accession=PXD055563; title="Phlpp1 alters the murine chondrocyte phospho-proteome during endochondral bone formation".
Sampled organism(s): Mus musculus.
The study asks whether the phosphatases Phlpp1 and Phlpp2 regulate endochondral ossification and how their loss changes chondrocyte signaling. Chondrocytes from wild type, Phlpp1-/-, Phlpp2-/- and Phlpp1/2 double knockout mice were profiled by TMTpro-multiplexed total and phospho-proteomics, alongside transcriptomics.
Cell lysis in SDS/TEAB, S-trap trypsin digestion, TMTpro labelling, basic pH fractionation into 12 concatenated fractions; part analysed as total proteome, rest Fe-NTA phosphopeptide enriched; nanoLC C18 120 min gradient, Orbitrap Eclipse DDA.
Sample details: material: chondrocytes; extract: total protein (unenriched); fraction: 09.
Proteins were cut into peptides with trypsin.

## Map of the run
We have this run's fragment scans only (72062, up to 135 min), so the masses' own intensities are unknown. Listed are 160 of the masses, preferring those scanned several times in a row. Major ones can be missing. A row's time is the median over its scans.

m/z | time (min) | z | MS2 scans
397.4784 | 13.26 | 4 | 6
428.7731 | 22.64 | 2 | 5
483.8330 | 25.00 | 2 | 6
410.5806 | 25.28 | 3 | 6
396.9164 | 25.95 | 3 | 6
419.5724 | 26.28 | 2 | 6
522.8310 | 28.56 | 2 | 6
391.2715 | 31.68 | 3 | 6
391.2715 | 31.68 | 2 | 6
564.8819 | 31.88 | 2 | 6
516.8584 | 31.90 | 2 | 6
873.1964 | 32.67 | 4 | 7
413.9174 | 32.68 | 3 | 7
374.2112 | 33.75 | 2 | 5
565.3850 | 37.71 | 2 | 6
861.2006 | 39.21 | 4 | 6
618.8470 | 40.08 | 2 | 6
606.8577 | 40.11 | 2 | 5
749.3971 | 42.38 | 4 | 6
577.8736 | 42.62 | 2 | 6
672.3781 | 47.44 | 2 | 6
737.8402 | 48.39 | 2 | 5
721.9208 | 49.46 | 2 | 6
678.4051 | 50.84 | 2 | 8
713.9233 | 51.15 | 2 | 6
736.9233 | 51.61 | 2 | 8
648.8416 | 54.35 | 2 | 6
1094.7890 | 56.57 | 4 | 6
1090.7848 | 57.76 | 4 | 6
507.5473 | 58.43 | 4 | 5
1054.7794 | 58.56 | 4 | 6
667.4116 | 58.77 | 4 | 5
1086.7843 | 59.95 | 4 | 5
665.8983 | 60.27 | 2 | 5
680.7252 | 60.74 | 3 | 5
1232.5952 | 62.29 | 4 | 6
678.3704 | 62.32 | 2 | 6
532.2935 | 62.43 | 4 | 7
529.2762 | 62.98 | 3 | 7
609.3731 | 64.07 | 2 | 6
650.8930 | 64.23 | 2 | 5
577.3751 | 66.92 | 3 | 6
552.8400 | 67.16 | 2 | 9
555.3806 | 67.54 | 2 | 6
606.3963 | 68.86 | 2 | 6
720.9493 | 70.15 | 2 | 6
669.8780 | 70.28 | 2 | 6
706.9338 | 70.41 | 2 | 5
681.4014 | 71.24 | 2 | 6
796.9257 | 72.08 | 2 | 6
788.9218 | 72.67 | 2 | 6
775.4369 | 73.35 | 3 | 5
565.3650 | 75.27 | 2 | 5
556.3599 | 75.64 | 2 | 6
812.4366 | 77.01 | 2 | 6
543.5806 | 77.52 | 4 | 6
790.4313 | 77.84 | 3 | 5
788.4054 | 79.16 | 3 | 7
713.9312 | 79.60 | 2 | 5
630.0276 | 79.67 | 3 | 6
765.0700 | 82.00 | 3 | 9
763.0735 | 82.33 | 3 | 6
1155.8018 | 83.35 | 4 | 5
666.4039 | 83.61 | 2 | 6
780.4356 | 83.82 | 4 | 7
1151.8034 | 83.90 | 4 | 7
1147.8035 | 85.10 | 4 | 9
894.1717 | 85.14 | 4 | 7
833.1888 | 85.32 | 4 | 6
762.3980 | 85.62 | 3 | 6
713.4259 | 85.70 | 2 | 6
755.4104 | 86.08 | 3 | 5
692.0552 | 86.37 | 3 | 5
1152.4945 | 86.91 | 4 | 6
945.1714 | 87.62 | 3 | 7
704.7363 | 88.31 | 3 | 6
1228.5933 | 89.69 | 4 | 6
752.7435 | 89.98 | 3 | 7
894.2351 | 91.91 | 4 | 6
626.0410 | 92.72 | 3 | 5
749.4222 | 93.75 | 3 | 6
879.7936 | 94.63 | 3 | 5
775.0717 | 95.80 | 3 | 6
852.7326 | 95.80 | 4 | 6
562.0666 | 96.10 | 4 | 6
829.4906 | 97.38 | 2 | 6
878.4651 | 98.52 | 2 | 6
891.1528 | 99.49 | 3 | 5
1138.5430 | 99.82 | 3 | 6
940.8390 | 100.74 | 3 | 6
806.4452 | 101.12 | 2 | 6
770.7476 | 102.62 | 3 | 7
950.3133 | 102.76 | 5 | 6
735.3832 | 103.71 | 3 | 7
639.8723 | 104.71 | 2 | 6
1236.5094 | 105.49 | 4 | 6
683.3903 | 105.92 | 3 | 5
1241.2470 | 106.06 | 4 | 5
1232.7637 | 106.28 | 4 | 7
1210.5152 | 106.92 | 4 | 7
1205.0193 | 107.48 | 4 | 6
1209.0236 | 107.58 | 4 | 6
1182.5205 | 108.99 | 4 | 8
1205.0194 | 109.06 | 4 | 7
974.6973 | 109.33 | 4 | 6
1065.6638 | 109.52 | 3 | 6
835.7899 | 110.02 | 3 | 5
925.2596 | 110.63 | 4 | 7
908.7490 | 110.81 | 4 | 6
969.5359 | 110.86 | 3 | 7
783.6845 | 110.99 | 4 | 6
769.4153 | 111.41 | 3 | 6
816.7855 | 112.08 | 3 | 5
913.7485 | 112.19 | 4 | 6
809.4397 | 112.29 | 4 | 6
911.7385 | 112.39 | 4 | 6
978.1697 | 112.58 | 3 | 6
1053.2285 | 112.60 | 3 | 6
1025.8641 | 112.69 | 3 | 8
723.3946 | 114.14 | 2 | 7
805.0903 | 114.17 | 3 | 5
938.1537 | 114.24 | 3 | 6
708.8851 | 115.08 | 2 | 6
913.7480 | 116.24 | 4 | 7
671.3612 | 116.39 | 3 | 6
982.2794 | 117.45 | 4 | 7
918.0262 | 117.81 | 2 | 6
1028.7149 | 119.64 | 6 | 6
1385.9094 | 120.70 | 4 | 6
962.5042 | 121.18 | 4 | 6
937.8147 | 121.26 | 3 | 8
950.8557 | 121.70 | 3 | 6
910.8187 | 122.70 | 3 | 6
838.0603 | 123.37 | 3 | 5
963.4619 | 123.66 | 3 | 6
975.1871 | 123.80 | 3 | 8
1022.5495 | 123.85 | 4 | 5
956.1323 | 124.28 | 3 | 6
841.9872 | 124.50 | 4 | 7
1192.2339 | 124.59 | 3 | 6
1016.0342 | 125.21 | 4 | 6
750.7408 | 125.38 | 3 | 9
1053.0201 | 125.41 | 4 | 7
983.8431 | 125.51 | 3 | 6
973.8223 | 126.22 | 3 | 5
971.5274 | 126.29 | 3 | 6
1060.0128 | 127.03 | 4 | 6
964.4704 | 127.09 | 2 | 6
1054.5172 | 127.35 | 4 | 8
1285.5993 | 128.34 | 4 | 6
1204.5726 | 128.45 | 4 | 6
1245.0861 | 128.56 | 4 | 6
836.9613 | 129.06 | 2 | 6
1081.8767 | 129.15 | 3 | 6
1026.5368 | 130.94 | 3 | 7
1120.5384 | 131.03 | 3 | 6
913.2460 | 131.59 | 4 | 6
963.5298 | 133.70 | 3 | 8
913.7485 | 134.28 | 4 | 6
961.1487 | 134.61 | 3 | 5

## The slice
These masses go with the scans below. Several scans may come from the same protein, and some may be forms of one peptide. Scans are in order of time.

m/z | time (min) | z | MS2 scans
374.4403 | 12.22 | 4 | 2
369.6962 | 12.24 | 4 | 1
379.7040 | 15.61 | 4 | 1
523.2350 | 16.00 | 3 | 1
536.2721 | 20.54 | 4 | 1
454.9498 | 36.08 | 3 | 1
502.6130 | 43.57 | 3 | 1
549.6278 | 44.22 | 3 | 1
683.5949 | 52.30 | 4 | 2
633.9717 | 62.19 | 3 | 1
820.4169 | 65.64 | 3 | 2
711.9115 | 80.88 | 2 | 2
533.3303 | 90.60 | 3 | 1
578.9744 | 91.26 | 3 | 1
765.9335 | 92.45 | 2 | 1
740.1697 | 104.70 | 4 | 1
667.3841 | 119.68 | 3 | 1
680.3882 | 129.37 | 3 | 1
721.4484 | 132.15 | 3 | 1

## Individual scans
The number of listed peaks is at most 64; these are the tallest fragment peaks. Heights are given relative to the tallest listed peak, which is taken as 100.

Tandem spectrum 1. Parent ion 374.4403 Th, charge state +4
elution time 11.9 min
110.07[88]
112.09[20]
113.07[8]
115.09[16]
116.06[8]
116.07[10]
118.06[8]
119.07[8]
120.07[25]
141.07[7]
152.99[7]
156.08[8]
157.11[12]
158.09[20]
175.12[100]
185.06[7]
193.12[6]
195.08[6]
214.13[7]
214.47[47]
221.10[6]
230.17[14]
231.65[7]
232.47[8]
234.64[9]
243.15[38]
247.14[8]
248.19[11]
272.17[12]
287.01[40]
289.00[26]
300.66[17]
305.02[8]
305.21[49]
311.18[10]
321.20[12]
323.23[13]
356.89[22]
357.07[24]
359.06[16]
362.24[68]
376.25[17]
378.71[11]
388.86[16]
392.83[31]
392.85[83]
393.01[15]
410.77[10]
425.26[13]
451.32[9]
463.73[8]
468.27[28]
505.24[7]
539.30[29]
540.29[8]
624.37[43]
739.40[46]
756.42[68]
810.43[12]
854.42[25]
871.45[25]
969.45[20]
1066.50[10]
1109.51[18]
Match: (+304.21)-GM(+15.99)DDDRGPRR
Probability: 0.99
Source protein: Eukaryotic translation initiation factor 3 subunit A (Eif3a, P23116)
Annotation:
R-NH3 immonium: 112.09
y1-H2O: 157.11
y1-NH3: 158.09
y1: 175.12
int RG: 214.13
y5+++: 214.47
y4-NH3++: 234.64
y4++: 243.15
cleaved tag: 305.21
y5++: 321.20
b1: 362.24
y6++: 378.71
y4-NH3: 468.27
y5-NH3: 624.37
y6-NH3: 739.40
y6: 756.42
y7-NH3: 854.42
y7: 871.45
y8-NH3: 969.45

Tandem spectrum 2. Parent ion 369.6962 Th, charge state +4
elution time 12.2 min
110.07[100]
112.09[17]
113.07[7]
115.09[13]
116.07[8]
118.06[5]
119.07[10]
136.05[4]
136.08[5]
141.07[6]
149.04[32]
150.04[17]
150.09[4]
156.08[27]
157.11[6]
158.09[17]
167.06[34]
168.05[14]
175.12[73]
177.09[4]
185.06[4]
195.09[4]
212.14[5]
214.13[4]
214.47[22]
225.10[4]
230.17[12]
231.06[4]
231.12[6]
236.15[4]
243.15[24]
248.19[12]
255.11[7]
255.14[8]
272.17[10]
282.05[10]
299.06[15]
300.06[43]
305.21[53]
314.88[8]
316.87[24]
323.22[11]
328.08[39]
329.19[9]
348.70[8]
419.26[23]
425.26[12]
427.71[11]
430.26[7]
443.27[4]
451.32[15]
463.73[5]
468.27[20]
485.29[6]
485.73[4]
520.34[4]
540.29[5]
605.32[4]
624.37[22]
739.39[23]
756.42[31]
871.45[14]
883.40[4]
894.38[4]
Match: (+304.21)-NADDDRGPRR
Probability: 0.99
Source protein: Eukaryotic translation initiation factor 3 subunit A (Eif3a, P23116)
Annotation:
R-NH3 immonium: 112.09
y1-H2O: 157.11
y1-NH3: 158.09
y1: 175.12
y5+++: 214.47
y4++: 243.15
cleaved tag: 305.21
b1: 419.26
y7-NH3++: 427.71
y4-NH3: 468.27
y4: 485.29
b3: 605.32
y5-NH3: 624.37
y6-NH3: 739.39
y6: 756.42
y7: 871.45

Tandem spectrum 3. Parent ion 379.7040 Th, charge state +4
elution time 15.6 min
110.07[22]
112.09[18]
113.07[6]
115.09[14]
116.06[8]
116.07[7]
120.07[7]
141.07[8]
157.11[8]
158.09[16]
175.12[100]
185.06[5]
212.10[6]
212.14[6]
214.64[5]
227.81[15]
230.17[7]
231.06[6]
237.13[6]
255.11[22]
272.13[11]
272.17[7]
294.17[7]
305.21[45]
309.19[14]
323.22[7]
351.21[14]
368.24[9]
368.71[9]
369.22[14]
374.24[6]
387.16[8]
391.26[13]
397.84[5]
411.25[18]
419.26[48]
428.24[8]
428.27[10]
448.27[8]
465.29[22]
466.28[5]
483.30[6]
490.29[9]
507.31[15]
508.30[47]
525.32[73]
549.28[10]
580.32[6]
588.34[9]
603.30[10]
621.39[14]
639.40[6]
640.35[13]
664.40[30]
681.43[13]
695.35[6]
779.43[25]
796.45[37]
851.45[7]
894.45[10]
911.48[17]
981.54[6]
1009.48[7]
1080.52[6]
Match: (+304.21)-NADDDRPPRR
Probability: 0.99
Source protein: Eukaryotic translation initiation factor 3 subunit A (Eif3a, P23116)
Annotation:
R-NH3 immonium: 112.09
y1-H2O: 157.11
y1-NH3: 158.09
y1: 175.12
y3++: 214.64
y5+++: 227.81
int DD: 231.06
int DR: 272.13
cleaved tag: 305.21
int RPP: 351.21
int DDR: 387.16
a1: 391.26
y3-NH3: 411.25
b1: 419.26
y3: 428.27
b2: 490.29
y4-H2O: 507.31
y4-NH3: 508.30
y4: 525.32
y5-NH3: 664.40
y5: 681.43
y6-NH3: 779.43
y6: 796.45
y7-NH3: 894.45
y7: 911.48
y8-NH3: 1009.48
y9-NH3: 1080.52

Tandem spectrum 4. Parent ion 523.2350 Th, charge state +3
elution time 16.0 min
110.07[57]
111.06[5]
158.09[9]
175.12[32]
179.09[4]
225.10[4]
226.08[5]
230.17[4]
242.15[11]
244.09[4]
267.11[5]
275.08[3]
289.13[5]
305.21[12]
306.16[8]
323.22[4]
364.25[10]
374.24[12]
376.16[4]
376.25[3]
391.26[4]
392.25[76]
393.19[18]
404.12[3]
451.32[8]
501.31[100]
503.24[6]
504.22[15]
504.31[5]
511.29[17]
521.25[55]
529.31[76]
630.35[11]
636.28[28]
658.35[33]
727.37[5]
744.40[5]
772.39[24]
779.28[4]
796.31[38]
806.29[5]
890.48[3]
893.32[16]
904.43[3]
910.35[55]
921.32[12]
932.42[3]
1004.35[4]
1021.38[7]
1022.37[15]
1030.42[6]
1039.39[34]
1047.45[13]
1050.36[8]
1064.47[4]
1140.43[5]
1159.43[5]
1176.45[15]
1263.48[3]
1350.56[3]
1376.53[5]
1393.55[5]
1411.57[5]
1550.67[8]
Match: (+304.21)-SHENC(+57.02)DQSMR
Probability: 0.99
Source protein: Serine/threonine-protein kinase 3 (Stk3, Q9JI10)
Annotation:
H immonium: 110.07
y1-NH3: 158.09
y1: 175.12
int EN-H2O: 226.08
int EN: 244.09
int HE: 267.11
int NC(+57.02): 275.08
y2-NH3: 289.13
cleaved tag: 305.21
y2: 306.16
a1: 364.25
y3-NH3: 376.16
b1: 392.25
y3: 393.19
int ENC(+57.02): 404.12
a2: 501.31
y4-H2O: 503.24
y4-NH3: 504.22
b2-H2O: 511.29
y4: 521.25
b2: 529.31
a3: 630.35
y5: 636.28
b3: 658.35
a4: 744.40
b4: 772.39
y6-NH3: 779.28
y6: 796.31
y7-NH3: 893.32
a5: 904.43
y7: 910.35
b5: 932.42
y8-H2O: 1021.38
y8-NH3: 1022.37
b6-NH3: 1030.42
y8: 1039.39
b6: 1047.45
y9-NH3: 1159.43
y9: 1176.45

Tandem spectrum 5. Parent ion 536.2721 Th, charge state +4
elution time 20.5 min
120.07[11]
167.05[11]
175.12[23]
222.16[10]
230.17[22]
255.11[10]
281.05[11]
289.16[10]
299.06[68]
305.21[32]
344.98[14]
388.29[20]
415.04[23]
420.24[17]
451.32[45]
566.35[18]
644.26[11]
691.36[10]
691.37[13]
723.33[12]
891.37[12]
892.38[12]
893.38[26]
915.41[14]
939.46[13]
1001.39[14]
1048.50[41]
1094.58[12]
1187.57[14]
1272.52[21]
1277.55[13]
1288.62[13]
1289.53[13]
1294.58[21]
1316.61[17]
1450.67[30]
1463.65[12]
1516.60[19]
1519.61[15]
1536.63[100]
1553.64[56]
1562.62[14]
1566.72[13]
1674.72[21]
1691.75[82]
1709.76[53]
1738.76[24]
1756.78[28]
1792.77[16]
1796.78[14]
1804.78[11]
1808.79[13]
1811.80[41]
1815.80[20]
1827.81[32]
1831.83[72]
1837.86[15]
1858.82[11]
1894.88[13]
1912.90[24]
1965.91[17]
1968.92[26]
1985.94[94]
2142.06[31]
Match: (+304.21)-DRDNQDREENDK(+304.21)
Probability: 0.99
Source protein: Eukaryotic translation initiation factor 3 subunit A (Eif3a, P23116)
Annotation:
cleaved tag: 305.21
b1: 420.24
y1: 451.32
y2: 566.35
b3: 691.37
b9-NH3++: 723.33
b6: 1048.50
y6: 1094.58
b7-NH3: 1187.57
b8-NH3: 1316.61
b11-NH3: 1674.72
b11: 1691.75
parent: 2142.06

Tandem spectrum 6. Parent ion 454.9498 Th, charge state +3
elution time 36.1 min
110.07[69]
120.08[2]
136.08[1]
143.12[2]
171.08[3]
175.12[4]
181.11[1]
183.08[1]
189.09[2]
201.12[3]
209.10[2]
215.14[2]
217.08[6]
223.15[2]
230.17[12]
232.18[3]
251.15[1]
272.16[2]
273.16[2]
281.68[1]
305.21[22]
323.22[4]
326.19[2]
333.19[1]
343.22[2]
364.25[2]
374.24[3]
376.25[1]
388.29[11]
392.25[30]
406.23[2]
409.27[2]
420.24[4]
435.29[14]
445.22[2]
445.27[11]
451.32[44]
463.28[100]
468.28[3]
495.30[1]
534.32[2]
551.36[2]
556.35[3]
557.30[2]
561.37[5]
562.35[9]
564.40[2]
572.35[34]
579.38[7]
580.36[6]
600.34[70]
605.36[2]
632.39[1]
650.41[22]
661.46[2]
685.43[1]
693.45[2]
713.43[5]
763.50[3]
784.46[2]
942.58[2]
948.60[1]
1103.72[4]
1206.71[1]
Match: (+304.21)-SAHIAQK(+304.21)
Probability: 0.99
Source protein: WD repeat-containing protein 46 (Wdr46, Q9Z0H1)
Annotation:
H immonium: 110.07
int AH-CO: 181.11
int AH: 209.10
int HI-CO: 223.15
int HI: 251.15
y2-NH3++: 281.68
cleaved tag: 305.21
a1: 364.25
b1: 392.25
a2: 435.29
b2-H2O: 445.27
y1: 451.32
b2: 463.28
y2-H2O: 561.37
y2-NH3: 562.35
a3: 572.35
y2: 579.38
b3: 600.34
y3: 650.41
a4: 685.43
b4: 713.43
y4: 763.50
b5: 784.46

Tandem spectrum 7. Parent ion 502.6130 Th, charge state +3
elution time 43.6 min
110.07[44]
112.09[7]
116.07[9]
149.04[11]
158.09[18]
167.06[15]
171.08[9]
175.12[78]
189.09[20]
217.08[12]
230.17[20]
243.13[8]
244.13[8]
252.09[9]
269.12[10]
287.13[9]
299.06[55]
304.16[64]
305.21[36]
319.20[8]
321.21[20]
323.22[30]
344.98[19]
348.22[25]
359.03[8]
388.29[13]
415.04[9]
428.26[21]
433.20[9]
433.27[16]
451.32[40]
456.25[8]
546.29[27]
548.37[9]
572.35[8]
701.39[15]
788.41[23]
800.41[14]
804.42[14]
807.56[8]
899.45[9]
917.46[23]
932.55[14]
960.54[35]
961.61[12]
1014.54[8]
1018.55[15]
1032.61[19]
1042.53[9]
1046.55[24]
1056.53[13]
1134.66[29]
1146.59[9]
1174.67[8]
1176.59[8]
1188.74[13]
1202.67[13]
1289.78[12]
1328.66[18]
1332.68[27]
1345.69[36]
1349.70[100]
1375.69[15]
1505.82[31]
Match: (+304.21)-QRELEIEER
Probability: 0.99
Source protein: Eukaryotic translation initiation factor 3 subunit A (Eif3a, P23116)
Annotation:
R-NH3 immonium: 112.09
y1-NH3: 158.09
y1: 175.12
y2-NH3: 287.13
y2: 304.16
cleaved tag: 305.21
y3: 433.20
b1: 433.27
y4: 546.29
b2-NH3: 572.35
b3-NH3: 701.39
y6: 788.41
y7-H2O: 899.45
y7: 917.46
a5: 932.55
b5: 960.54
y8-NH3: 1056.53
a7: 1174.67
b7: 1202.67
parent: 1505.82

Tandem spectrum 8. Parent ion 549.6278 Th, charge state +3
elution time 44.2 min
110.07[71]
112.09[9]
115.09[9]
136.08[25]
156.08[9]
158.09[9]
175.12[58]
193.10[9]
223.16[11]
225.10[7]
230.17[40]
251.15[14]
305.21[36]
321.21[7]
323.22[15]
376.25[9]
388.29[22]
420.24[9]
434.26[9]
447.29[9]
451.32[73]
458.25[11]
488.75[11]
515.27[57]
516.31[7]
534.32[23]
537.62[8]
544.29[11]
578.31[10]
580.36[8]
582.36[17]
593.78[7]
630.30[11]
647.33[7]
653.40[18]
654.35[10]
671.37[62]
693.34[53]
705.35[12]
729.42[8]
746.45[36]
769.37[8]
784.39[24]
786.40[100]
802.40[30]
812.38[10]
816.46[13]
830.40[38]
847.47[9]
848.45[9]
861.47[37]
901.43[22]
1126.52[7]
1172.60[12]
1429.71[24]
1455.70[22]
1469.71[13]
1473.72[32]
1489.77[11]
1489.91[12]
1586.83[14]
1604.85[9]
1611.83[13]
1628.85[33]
Match: (+304.21)-RGLDDDRGPWR
Probability: 0.99
Source protein: Eukaryotic translation initiation factor 3 subunit A (Eif3a, P23116)
Annotation:
R-NH3 immonium: 112.09
y1-NH3: 158.09
y1: 175.12
cleaved tag: 305.21
y3: 458.25
b6++: 488.75
y4: 515.27
y10++: 593.78
y5-NH3: 654.35
y5: 671.37
b4-NH3: 729.42
b4: 746.45
y6-NH3: 769.37
y6: 786.40
b5: 861.47
y7: 901.43
b8-NH3: 1172.60

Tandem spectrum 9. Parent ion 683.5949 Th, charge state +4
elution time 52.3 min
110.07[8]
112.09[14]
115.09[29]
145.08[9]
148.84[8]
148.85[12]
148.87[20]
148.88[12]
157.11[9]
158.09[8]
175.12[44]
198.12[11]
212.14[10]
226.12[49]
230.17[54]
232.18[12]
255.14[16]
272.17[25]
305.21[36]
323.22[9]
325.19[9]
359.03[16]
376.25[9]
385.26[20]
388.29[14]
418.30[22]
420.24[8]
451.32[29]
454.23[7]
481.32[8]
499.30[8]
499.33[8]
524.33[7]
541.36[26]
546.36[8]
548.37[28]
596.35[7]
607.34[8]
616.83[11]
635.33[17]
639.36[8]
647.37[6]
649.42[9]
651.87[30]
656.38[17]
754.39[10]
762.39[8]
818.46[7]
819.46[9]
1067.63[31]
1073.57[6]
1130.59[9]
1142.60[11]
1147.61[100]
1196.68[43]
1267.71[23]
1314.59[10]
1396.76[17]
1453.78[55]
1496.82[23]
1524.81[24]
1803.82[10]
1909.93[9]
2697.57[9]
Match: (+304.21)-LGGDDEERESSLRPDDDRIPR
Probability: 0.90
Source protein: Eukaryotic translation initiation factor 3 subunit A (Eif3a, P23116)
Annotation:
R-NH3 immonium: 112.09
y1-H2O: 157.11
y1-NH3: 158.09
y1: 175.12
y2-NH3: 255.14
y2: 272.17
cleaved tag: 305.21
y3: 385.26
b1: 418.30
y4-NH3: 524.33
y4: 541.36
y5-NH3: 639.36
b4: 647.37
y5: 656.38
y6-NH3: 754.39
b5: 762.39

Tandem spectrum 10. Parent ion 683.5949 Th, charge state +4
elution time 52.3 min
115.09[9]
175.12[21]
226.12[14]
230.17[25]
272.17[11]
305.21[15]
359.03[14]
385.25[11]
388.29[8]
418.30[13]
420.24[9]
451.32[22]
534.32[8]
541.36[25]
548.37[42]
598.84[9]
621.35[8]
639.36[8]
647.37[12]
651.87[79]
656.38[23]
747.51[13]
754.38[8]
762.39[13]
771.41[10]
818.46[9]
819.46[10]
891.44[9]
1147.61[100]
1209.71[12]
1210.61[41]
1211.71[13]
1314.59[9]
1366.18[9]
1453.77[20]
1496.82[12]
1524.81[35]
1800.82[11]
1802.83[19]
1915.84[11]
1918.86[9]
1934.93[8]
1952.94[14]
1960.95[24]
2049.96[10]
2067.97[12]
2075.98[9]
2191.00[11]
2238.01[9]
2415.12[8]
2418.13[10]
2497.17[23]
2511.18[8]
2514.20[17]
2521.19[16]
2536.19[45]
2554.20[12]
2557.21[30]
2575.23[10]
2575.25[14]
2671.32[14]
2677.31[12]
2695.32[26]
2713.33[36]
Same precursor as scan 9 and at about the same time. The peaks in common include that scan's b1, b4, b5, y1, y2, y3, y4 and y5.
Match: (+304.21)-LGGDDEERESSLRPDDDRIPR
Probability: 0.99
Source protein: Eukaryotic translation initiation factor 3 subunit A (Eif3a, P23116)
Annotation:
y1: 175.12
y2: 272.17
cleaved tag: 305.21
y3: 385.25
b1: 418.30
y4: 541.36
y5-NH3: 639.36
b4: 647.37
y5: 656.38
y6-NH3: 754.38
b5: 762.39
y6: 771.41
b6: 891.44
parent++: 1366.18
y16-NH3: 1952.94
b15: 1960.95
y17-NH3: 2067.97
b16: 2075.98
b17: 2191.00

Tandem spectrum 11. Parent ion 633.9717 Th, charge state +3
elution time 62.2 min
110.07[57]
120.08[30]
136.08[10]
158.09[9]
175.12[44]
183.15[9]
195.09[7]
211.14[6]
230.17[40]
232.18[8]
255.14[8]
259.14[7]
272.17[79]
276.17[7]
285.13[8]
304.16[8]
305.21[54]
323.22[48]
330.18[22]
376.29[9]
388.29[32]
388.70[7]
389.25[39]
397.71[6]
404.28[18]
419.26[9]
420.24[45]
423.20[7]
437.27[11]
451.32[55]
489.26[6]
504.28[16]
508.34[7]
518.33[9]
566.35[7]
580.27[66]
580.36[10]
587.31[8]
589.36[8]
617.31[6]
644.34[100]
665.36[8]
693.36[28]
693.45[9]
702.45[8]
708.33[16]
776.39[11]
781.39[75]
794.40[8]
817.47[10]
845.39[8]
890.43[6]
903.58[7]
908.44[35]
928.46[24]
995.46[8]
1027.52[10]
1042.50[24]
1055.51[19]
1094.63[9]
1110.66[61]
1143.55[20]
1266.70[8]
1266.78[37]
Match: (+304.21)-N(+0.98)C(+57.02)LTNFHGM(+15.99)DLTR
Probability: 0.99
Source protein: Small ribosomal subunit protein eS1 (Rps3a, P97351)
Annotation:
H immonium: 110.07
F immonium: 120.08
y1-NH3: 158.09
y1: 175.12
y2-NH3: 259.14
y2: 276.17
cleaved tag: 305.21
y3: 389.25
b1: 420.24
y7++: 423.20
y4: 504.28
b2: 580.27
y5-CH4SO: 587.31
y6-CH4SO: 644.34
a3: 665.36
b3: 693.36
y6: 708.33
b4-H2O: 776.39
y7-CH4SO: 781.39
b4: 794.40
y7: 845.39
b5-H2O: 890.43
b5: 908.44
y8-CH4SO: 928.46
a6: 1027.52
y9-CH4SO: 1042.50
b6: 1055.51
y10-CH4SO: 1143.55

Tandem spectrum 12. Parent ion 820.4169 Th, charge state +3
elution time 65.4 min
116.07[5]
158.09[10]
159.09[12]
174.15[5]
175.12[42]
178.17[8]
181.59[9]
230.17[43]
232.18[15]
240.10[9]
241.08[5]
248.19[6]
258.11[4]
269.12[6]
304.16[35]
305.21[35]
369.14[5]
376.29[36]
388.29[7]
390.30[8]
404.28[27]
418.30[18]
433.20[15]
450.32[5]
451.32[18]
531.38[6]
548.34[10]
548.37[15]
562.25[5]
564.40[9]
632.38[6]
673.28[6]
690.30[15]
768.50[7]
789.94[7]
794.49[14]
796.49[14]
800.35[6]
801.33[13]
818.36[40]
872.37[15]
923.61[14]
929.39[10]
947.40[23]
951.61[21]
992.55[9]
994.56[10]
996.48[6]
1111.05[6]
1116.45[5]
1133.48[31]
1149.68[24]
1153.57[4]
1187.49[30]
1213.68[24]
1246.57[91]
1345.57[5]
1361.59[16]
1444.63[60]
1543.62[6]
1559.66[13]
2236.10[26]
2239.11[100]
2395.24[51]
Match: (+304.21)-VK(+304.21)DM(+15.99)DLWEQQEEER
Probability: 0.99
Source protein: Eukaryotic translation initiation factor 3 subunit A (Eif3a, P23116)
Annotation:
y1-NH3: 158.09
W immonium: 159.09
y1: 175.12
int EQ-H2O: 240.10
int EQ: 258.11
y2: 304.16
cleaved tag: 305.21
a1: 376.29
b1: 404.28
y3: 433.20
int K(+304.21)D: 548.34
y4: 562.25
y5-NH3: 673.28
y5: 690.30
y6-H2O: 800.35
y6-NH3: 801.33
y6: 818.36
a3: 923.61
y7-H2O: 929.39
y7: 947.40
b3: 951.61
y8-NH3: 1116.45
y8: 1133.48
b5-CH4SO: 1149.68
b5: 1213.68
y9: 1246.57
y10: 1361.59
y11-CH4SO: 1444.63
y12-CH4SO: 1559.66

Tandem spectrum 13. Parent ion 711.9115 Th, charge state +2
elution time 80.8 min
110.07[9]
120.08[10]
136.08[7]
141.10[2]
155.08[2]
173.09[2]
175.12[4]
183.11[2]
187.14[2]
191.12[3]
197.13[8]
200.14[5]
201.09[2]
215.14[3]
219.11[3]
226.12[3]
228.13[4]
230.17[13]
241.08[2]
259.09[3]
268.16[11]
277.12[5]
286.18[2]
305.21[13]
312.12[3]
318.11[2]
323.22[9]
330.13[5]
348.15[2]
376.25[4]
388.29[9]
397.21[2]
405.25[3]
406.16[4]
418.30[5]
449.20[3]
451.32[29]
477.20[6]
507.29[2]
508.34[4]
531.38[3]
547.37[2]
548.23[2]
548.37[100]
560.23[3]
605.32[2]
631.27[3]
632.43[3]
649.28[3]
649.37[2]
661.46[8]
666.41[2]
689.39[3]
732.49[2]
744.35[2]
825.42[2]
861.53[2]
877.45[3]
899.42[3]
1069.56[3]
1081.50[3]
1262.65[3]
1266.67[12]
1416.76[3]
Match: LTAFEEAIPK(+304.21)
Probability: 0.99
Source protein: Aspartyl aminopeptidase (Dnpep, Q9Z2W0)
Annotation:
F immonium: 120.08
int TA-H2O: 155.08
int TA: 173.09
a2: 187.14
int AF-CO: 191.12
b2-H2O: 197.13
int EA: 201.09
b2: 215.14
int AF: 219.11
int EE-H2O: 241.08
int EE: 259.09
b3-H2O: 268.16
int FE: 277.12
b3: 286.18
cleaved tag: 305.21
int EEA-H2O: 312.12
int EEA: 330.13
int AFE: 348.15
int FEE: 406.16
int TAFE: 449.20
y1: 451.32
int AFEE: 477.20
y2: 548.37
y3: 661.46
y4: 732.49
b7-H2O: 744.35
y5: 861.53

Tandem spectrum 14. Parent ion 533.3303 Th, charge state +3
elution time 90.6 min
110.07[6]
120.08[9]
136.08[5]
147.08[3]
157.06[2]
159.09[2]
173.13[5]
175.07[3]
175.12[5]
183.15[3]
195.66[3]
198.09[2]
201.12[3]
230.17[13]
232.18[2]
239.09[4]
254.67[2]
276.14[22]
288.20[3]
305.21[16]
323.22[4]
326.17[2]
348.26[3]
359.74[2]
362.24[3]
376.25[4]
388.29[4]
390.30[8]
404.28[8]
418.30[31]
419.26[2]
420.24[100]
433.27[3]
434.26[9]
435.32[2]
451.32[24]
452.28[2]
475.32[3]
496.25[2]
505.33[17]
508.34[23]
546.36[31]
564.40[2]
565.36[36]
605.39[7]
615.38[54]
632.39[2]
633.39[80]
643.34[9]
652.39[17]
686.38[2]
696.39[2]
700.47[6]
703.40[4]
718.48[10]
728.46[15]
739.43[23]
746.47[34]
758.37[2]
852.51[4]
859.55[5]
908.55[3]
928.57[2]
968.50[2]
Match: (+304.21)-IQSILSSGGK(+304.21)
Probability: 0.99
Source protein: Ganglioside GM2 activator (Gm2a, Q60648)
Annotation:
int SS-CO: 147.08
int SS-H2O: 157.06
int SI-CO: 173.13
int SS: 175.07
int SI: 201.12
y2++: 254.67
cleaved tag: 305.21
a1: 390.30
b1: 418.30
y1: 451.32
y2: 508.34
b2: 546.36
y3: 565.36
a3: 605.39
b3-H2O: 615.38
b3: 633.39
y4: 652.39
a4: 718.48
b4-H2O: 728.46
y5: 739.43
b4: 746.47
y6: 852.51
b5: 859.55
b6-H2O: 928.57

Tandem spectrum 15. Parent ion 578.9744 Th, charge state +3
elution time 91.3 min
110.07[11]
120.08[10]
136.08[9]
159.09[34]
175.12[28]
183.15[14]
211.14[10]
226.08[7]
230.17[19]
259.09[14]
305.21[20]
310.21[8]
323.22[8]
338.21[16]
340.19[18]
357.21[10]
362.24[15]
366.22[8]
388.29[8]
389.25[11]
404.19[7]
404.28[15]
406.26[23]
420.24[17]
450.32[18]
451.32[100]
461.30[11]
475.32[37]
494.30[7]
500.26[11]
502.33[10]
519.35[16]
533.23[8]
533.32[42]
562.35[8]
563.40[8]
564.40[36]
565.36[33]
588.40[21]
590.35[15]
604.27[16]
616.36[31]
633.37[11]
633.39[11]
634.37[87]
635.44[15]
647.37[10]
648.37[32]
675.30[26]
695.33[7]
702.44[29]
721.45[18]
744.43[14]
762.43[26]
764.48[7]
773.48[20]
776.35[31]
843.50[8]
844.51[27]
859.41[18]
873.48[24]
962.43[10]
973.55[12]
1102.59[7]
Match: (+304.21)-GLINAWTAAENDR
Probability: 0.99
Source protein: EGF-like repeat and discoidin I-like domain-containing protein 3 (Edil3, O35474)
Annotation:
W immonium: 159.09
y1: 175.12
cleaved tag: 305.21
b1: 362.24
y3: 404.19
b2: 475.32
y4: 533.23
b3: 588.40
y5: 604.27
y6: 675.30
b4: 702.44
b5: 773.48
y7: 776.35
y8: 962.43

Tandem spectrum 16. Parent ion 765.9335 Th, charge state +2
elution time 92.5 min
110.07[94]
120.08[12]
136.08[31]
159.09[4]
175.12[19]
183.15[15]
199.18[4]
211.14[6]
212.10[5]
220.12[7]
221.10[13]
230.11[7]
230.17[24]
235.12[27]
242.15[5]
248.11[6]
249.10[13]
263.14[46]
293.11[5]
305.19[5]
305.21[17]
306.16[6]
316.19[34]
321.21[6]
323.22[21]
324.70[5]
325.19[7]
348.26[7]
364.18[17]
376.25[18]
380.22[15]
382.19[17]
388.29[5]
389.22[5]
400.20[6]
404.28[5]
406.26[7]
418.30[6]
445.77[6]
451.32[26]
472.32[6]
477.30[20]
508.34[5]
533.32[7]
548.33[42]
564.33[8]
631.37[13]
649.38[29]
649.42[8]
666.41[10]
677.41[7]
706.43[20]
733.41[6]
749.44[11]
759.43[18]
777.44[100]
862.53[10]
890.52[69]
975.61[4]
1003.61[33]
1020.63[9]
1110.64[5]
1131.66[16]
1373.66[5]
Match: (+304.21)-ATATQLLQHPF
Probability: 0.99
Source protein: Serine/threonine-protein kinase 3 (Stk3, Q9JI10) (or a close relative)
Annotation:
H immonium: 110.07
F immonium: 120.08
int TQ-H2O: 212.10
int TQ: 230.11
int HP: 235.12
int QL: 242.15
y2: 263.14
cleaved tag: 305.21
a1: 348.26
b1: 376.25
y3-H2O: 382.19
y3: 400.20
b2: 477.30
b3: 548.33
b4-H2O: 631.37
b4: 649.38
a5: 749.44
b5-H2O: 759.43
b5: 777.44
a6: 862.53
b6: 890.52
a7: 975.61
b7: 1003.61
b8: 1131.66

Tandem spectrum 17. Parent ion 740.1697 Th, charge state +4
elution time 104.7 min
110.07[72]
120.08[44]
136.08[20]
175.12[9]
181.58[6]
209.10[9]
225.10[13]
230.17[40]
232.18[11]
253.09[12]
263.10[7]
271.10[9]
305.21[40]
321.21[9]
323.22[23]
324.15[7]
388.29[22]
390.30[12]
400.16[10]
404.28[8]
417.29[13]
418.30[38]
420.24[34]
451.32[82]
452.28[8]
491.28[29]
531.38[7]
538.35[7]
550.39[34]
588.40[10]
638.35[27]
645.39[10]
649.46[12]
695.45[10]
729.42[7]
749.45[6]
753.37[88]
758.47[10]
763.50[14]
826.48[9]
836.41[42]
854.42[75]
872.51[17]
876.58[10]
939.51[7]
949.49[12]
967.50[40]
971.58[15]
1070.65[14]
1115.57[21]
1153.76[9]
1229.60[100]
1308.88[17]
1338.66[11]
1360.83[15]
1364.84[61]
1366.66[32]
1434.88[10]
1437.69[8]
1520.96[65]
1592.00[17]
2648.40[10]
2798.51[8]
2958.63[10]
Match: (+304.21)-DAFDTLFDHAPDK(+304.21)LNVVK(+304.21)
Probability: 0.99
Source protein: Alpha-parvin (Parva, Q9EPC1)
Annotation:
H immonium: 110.07
F immonium: 120.08
int HA: 209.10
int DH-CO: 225.10
int DH: 253.09
int FD: 263.10
cleaved tag: 305.21
int FDH: 400.16
b1: 420.24
y1: 451.32
b2: 491.28
y2: 550.39
b3: 638.35
int PDK(+304.21): 645.39
y3: 649.46
b4: 753.37
int PDK(+304.21)L: 758.47
y4: 763.50
b5-H2O: 836.41
b5: 854.42
int PDK(+304.21)LN: 872.51
y5: 876.58
a6: 939.51
b6-H2O: 949.49
b6: 967.50
int PDK(+304.21)LNV: 971.58
b8: 1229.60
y6: 1308.88
a9: 1338.66
b9: 1366.66
b10: 1437.69
y8: 1520.96
y9: 1592.00

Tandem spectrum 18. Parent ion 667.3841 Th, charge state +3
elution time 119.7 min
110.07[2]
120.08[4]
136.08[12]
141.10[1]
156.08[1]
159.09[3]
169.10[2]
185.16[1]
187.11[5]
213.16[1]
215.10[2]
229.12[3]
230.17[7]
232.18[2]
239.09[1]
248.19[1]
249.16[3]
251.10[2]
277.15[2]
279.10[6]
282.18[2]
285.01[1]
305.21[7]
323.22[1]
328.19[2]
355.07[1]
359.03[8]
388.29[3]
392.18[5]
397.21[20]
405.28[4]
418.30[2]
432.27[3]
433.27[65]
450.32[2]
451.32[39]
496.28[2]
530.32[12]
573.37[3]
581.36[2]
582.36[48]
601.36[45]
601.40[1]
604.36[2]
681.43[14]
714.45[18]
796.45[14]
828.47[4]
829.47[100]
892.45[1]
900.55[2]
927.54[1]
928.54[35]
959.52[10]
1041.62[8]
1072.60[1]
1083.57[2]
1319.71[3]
Match: (+304.21)-QPALDVLYDVMK(+304.21)
Probability: 0.99
Source protein: Eukaryotic translation initiation factor 3 subunit A (Eif3a, P23116)
Annotation:
Y immonium: 136.08
int PA-CO: 141.10
int PA: 169.10
int VL-CO: 185.16
int DV-CO: 187.11
int VL: 213.16
int DV: 215.10
int LD: 229.12
int LY-CO: 249.16
int YD-CO: 251.10
int LY: 277.15
int YD: 279.10
int PAL: 282.18
cleaved tag: 305.21
int LDV: 328.19
int LYD: 392.18
int PALD: 397.21
a1: 405.28
b1: 433.27
y1: 451.32
int PALDV: 496.28
b2: 530.32
a3: 573.37
y2: 582.36
b3: 601.36
y3: 681.43
b4: 714.45
y4: 796.45
b5: 829.47
a6: 900.55
b6: 928.54
y5: 959.52
b7: 1041.62
y6: 1072.60
b9: 1319.71

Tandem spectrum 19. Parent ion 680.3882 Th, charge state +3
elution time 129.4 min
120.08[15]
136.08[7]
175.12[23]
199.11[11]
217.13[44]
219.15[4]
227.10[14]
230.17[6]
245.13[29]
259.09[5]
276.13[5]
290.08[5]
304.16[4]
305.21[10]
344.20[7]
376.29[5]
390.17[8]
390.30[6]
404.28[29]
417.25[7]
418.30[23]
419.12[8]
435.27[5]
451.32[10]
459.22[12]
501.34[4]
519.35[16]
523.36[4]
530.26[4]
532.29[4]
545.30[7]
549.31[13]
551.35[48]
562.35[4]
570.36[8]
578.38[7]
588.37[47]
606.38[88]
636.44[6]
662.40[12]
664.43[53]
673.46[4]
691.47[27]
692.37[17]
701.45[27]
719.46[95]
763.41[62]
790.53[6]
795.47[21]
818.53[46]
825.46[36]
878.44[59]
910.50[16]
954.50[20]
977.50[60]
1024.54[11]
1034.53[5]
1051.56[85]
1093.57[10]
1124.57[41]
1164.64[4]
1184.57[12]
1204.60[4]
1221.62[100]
Match: (+304.21)-LTSLVPFVDAFQLER
Probability: 0.99
Source protein: Eukaryotic translation initiation factor 3 subunit A (Eif3a, P23116)
Annotation:
F immonium: 120.08
y1: 175.12
int PF-CO: 217.13
int PF: 245.13
int FQ: 276.13
y2: 304.16
cleaved tag: 305.21
int VPF: 344.20
a1: 390.30
y3: 417.25
b1: 418.30
int PFVD: 459.22
b2-H2O: 501.34
b2: 519.35
int PFVDA: 530.26
y4: 545.30
a3: 578.38
b3-H2O: 588.37
b3: 606.38
a4: 691.47
y5: 692.37
b4-H2O: 701.45
b4: 719.46
y6: 763.41
a5: 790.53
b5: 818.53
y7: 878.44
y8: 977.50
y9: 1124.57
y10-NH3: 1204.60
y10: 1221.62

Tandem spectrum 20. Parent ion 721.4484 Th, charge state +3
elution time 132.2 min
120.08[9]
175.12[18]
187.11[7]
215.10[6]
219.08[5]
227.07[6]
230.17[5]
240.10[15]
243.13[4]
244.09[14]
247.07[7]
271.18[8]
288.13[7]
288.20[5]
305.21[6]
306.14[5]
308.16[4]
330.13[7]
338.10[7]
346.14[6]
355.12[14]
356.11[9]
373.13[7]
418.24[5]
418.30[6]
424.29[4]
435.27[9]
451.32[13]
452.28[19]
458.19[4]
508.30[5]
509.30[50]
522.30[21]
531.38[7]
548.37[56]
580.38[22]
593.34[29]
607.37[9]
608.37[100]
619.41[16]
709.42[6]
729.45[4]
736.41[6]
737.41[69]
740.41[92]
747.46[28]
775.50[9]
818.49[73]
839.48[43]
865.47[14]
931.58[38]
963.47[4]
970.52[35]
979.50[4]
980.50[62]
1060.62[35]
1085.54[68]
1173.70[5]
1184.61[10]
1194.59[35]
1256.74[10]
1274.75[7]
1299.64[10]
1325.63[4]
Match: (+304.21)-LLTDALELTLGVAPK(+304.21)
Probability: 0.99
Source protein: Chaperone Ric-8A (Ric8a, Q3TIR3)
Annotation:
cleaved tag: 305.21
b1: 418.30
y1: 451.32
b2: 531.38
y2: 548.37
y3: 619.41
b4-H2O: 729.45
b4: 747.46
y5: 775.50
b5: 818.49
b6: 931.58
b7: 1060.62
b8: 1173.70
b9-H2O: 1256.74
b9: 1274.75
Looks chimeric with: (+304.21)-FGVEQDVDMVFASFIR (3+), giving y1 175.12, y2 288.20, y3 435.27, b2 509.30, y4 522.30, y5 593.34, b3 608.37, b4 737.41, y6 740.41, y7 839.48, b5 865.47, y8 970.52, b6 980.50, y9 1085.54, y10 1184.61, b8 1194.59, y11 1299.64, b9 1325.63

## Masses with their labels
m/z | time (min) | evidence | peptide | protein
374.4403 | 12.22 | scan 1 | (+304.21)-GM(+15.99)DDDRGPRR | Eif3a
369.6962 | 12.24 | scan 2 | (+304.21)-NADDDRGPRR | Eif3a
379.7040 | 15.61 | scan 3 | (+304.21)-NADDDRPPRR | Eif3a
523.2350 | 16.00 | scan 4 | (+304.21)-SHENC(+57.02)DQSMR | Stk3
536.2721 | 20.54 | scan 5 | (+304.21)-DRDNQDREENDK(+304.21) | Eif3a
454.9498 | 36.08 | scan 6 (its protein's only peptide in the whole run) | (+304.21)-SAHIAQK(+304.21) | Wdr46 (rests on one peptide)
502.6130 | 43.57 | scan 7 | (+304.21)-QRELEIEER | Eif3a
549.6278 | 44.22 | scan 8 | (+304.21)-RGLDDDRGPWR | Eif3a
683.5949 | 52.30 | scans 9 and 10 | (+304.21)-LGGDDEERESSLRPDDDRIPR | Eif3a
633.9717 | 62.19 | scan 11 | (+304.21)-N(+0.98)C(+57.02)LTNFHGM(+15.99)DLTR | Rps3a
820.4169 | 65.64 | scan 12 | (+304.21)-VK(+304.21)DM(+15.99)DLWEQQEEER | Eif3a
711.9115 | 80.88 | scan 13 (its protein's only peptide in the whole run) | LTAFEEAIPK(+304.21) | Dnpep (rests on one peptide)
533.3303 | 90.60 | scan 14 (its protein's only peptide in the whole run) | (+304.21)-IQSILSSGGK(+304.21) | Gm2a (rests on one peptide)
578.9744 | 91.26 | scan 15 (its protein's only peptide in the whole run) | (+304.21)-GLINAWTAAENDR | Edil3 (rests on one peptide)
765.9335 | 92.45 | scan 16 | (+304.21)-ATATQLLQHPF | Stk3 (or a close relative)
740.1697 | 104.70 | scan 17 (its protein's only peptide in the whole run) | (+304.21)-DAFDTLFDHAPDK(+304.21)LNVVK(+304.21) | Parva (rests on one peptide)
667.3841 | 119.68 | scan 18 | (+304.21)-QPALDVLYDVMK(+304.21) | Eif3a
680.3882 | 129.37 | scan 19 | (+304.21)-LTSLVPFVDAFQLER | Eif3a
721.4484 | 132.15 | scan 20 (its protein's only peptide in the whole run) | (+304.21)-LLTDALELTLGVAPK(+304.21) | Ric8a (rests on one peptide)

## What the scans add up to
- Scans 1, 2, 3, 5, 7, 8, 9, 10, 12, 18 and 19: 10 peptides of Eukaryotic translation initiation factor 3 subunit A (Eif3a, P23116). These scans cover residues 25-36, 455-469, 719-732, 860-868, 939-959, 991-1000, 1041-1050, 1062-1071, 1081-1091 and 1171-1182 of its 1344 residues.
- Scans 4 and 16: 2 peptides of Serine/threonine-protein kinase 3 (Stk3, Q9JI10). These scans cover residues 267-277 and 412-421 of its 497 residues. 1 of the peptides could also come from a close relative.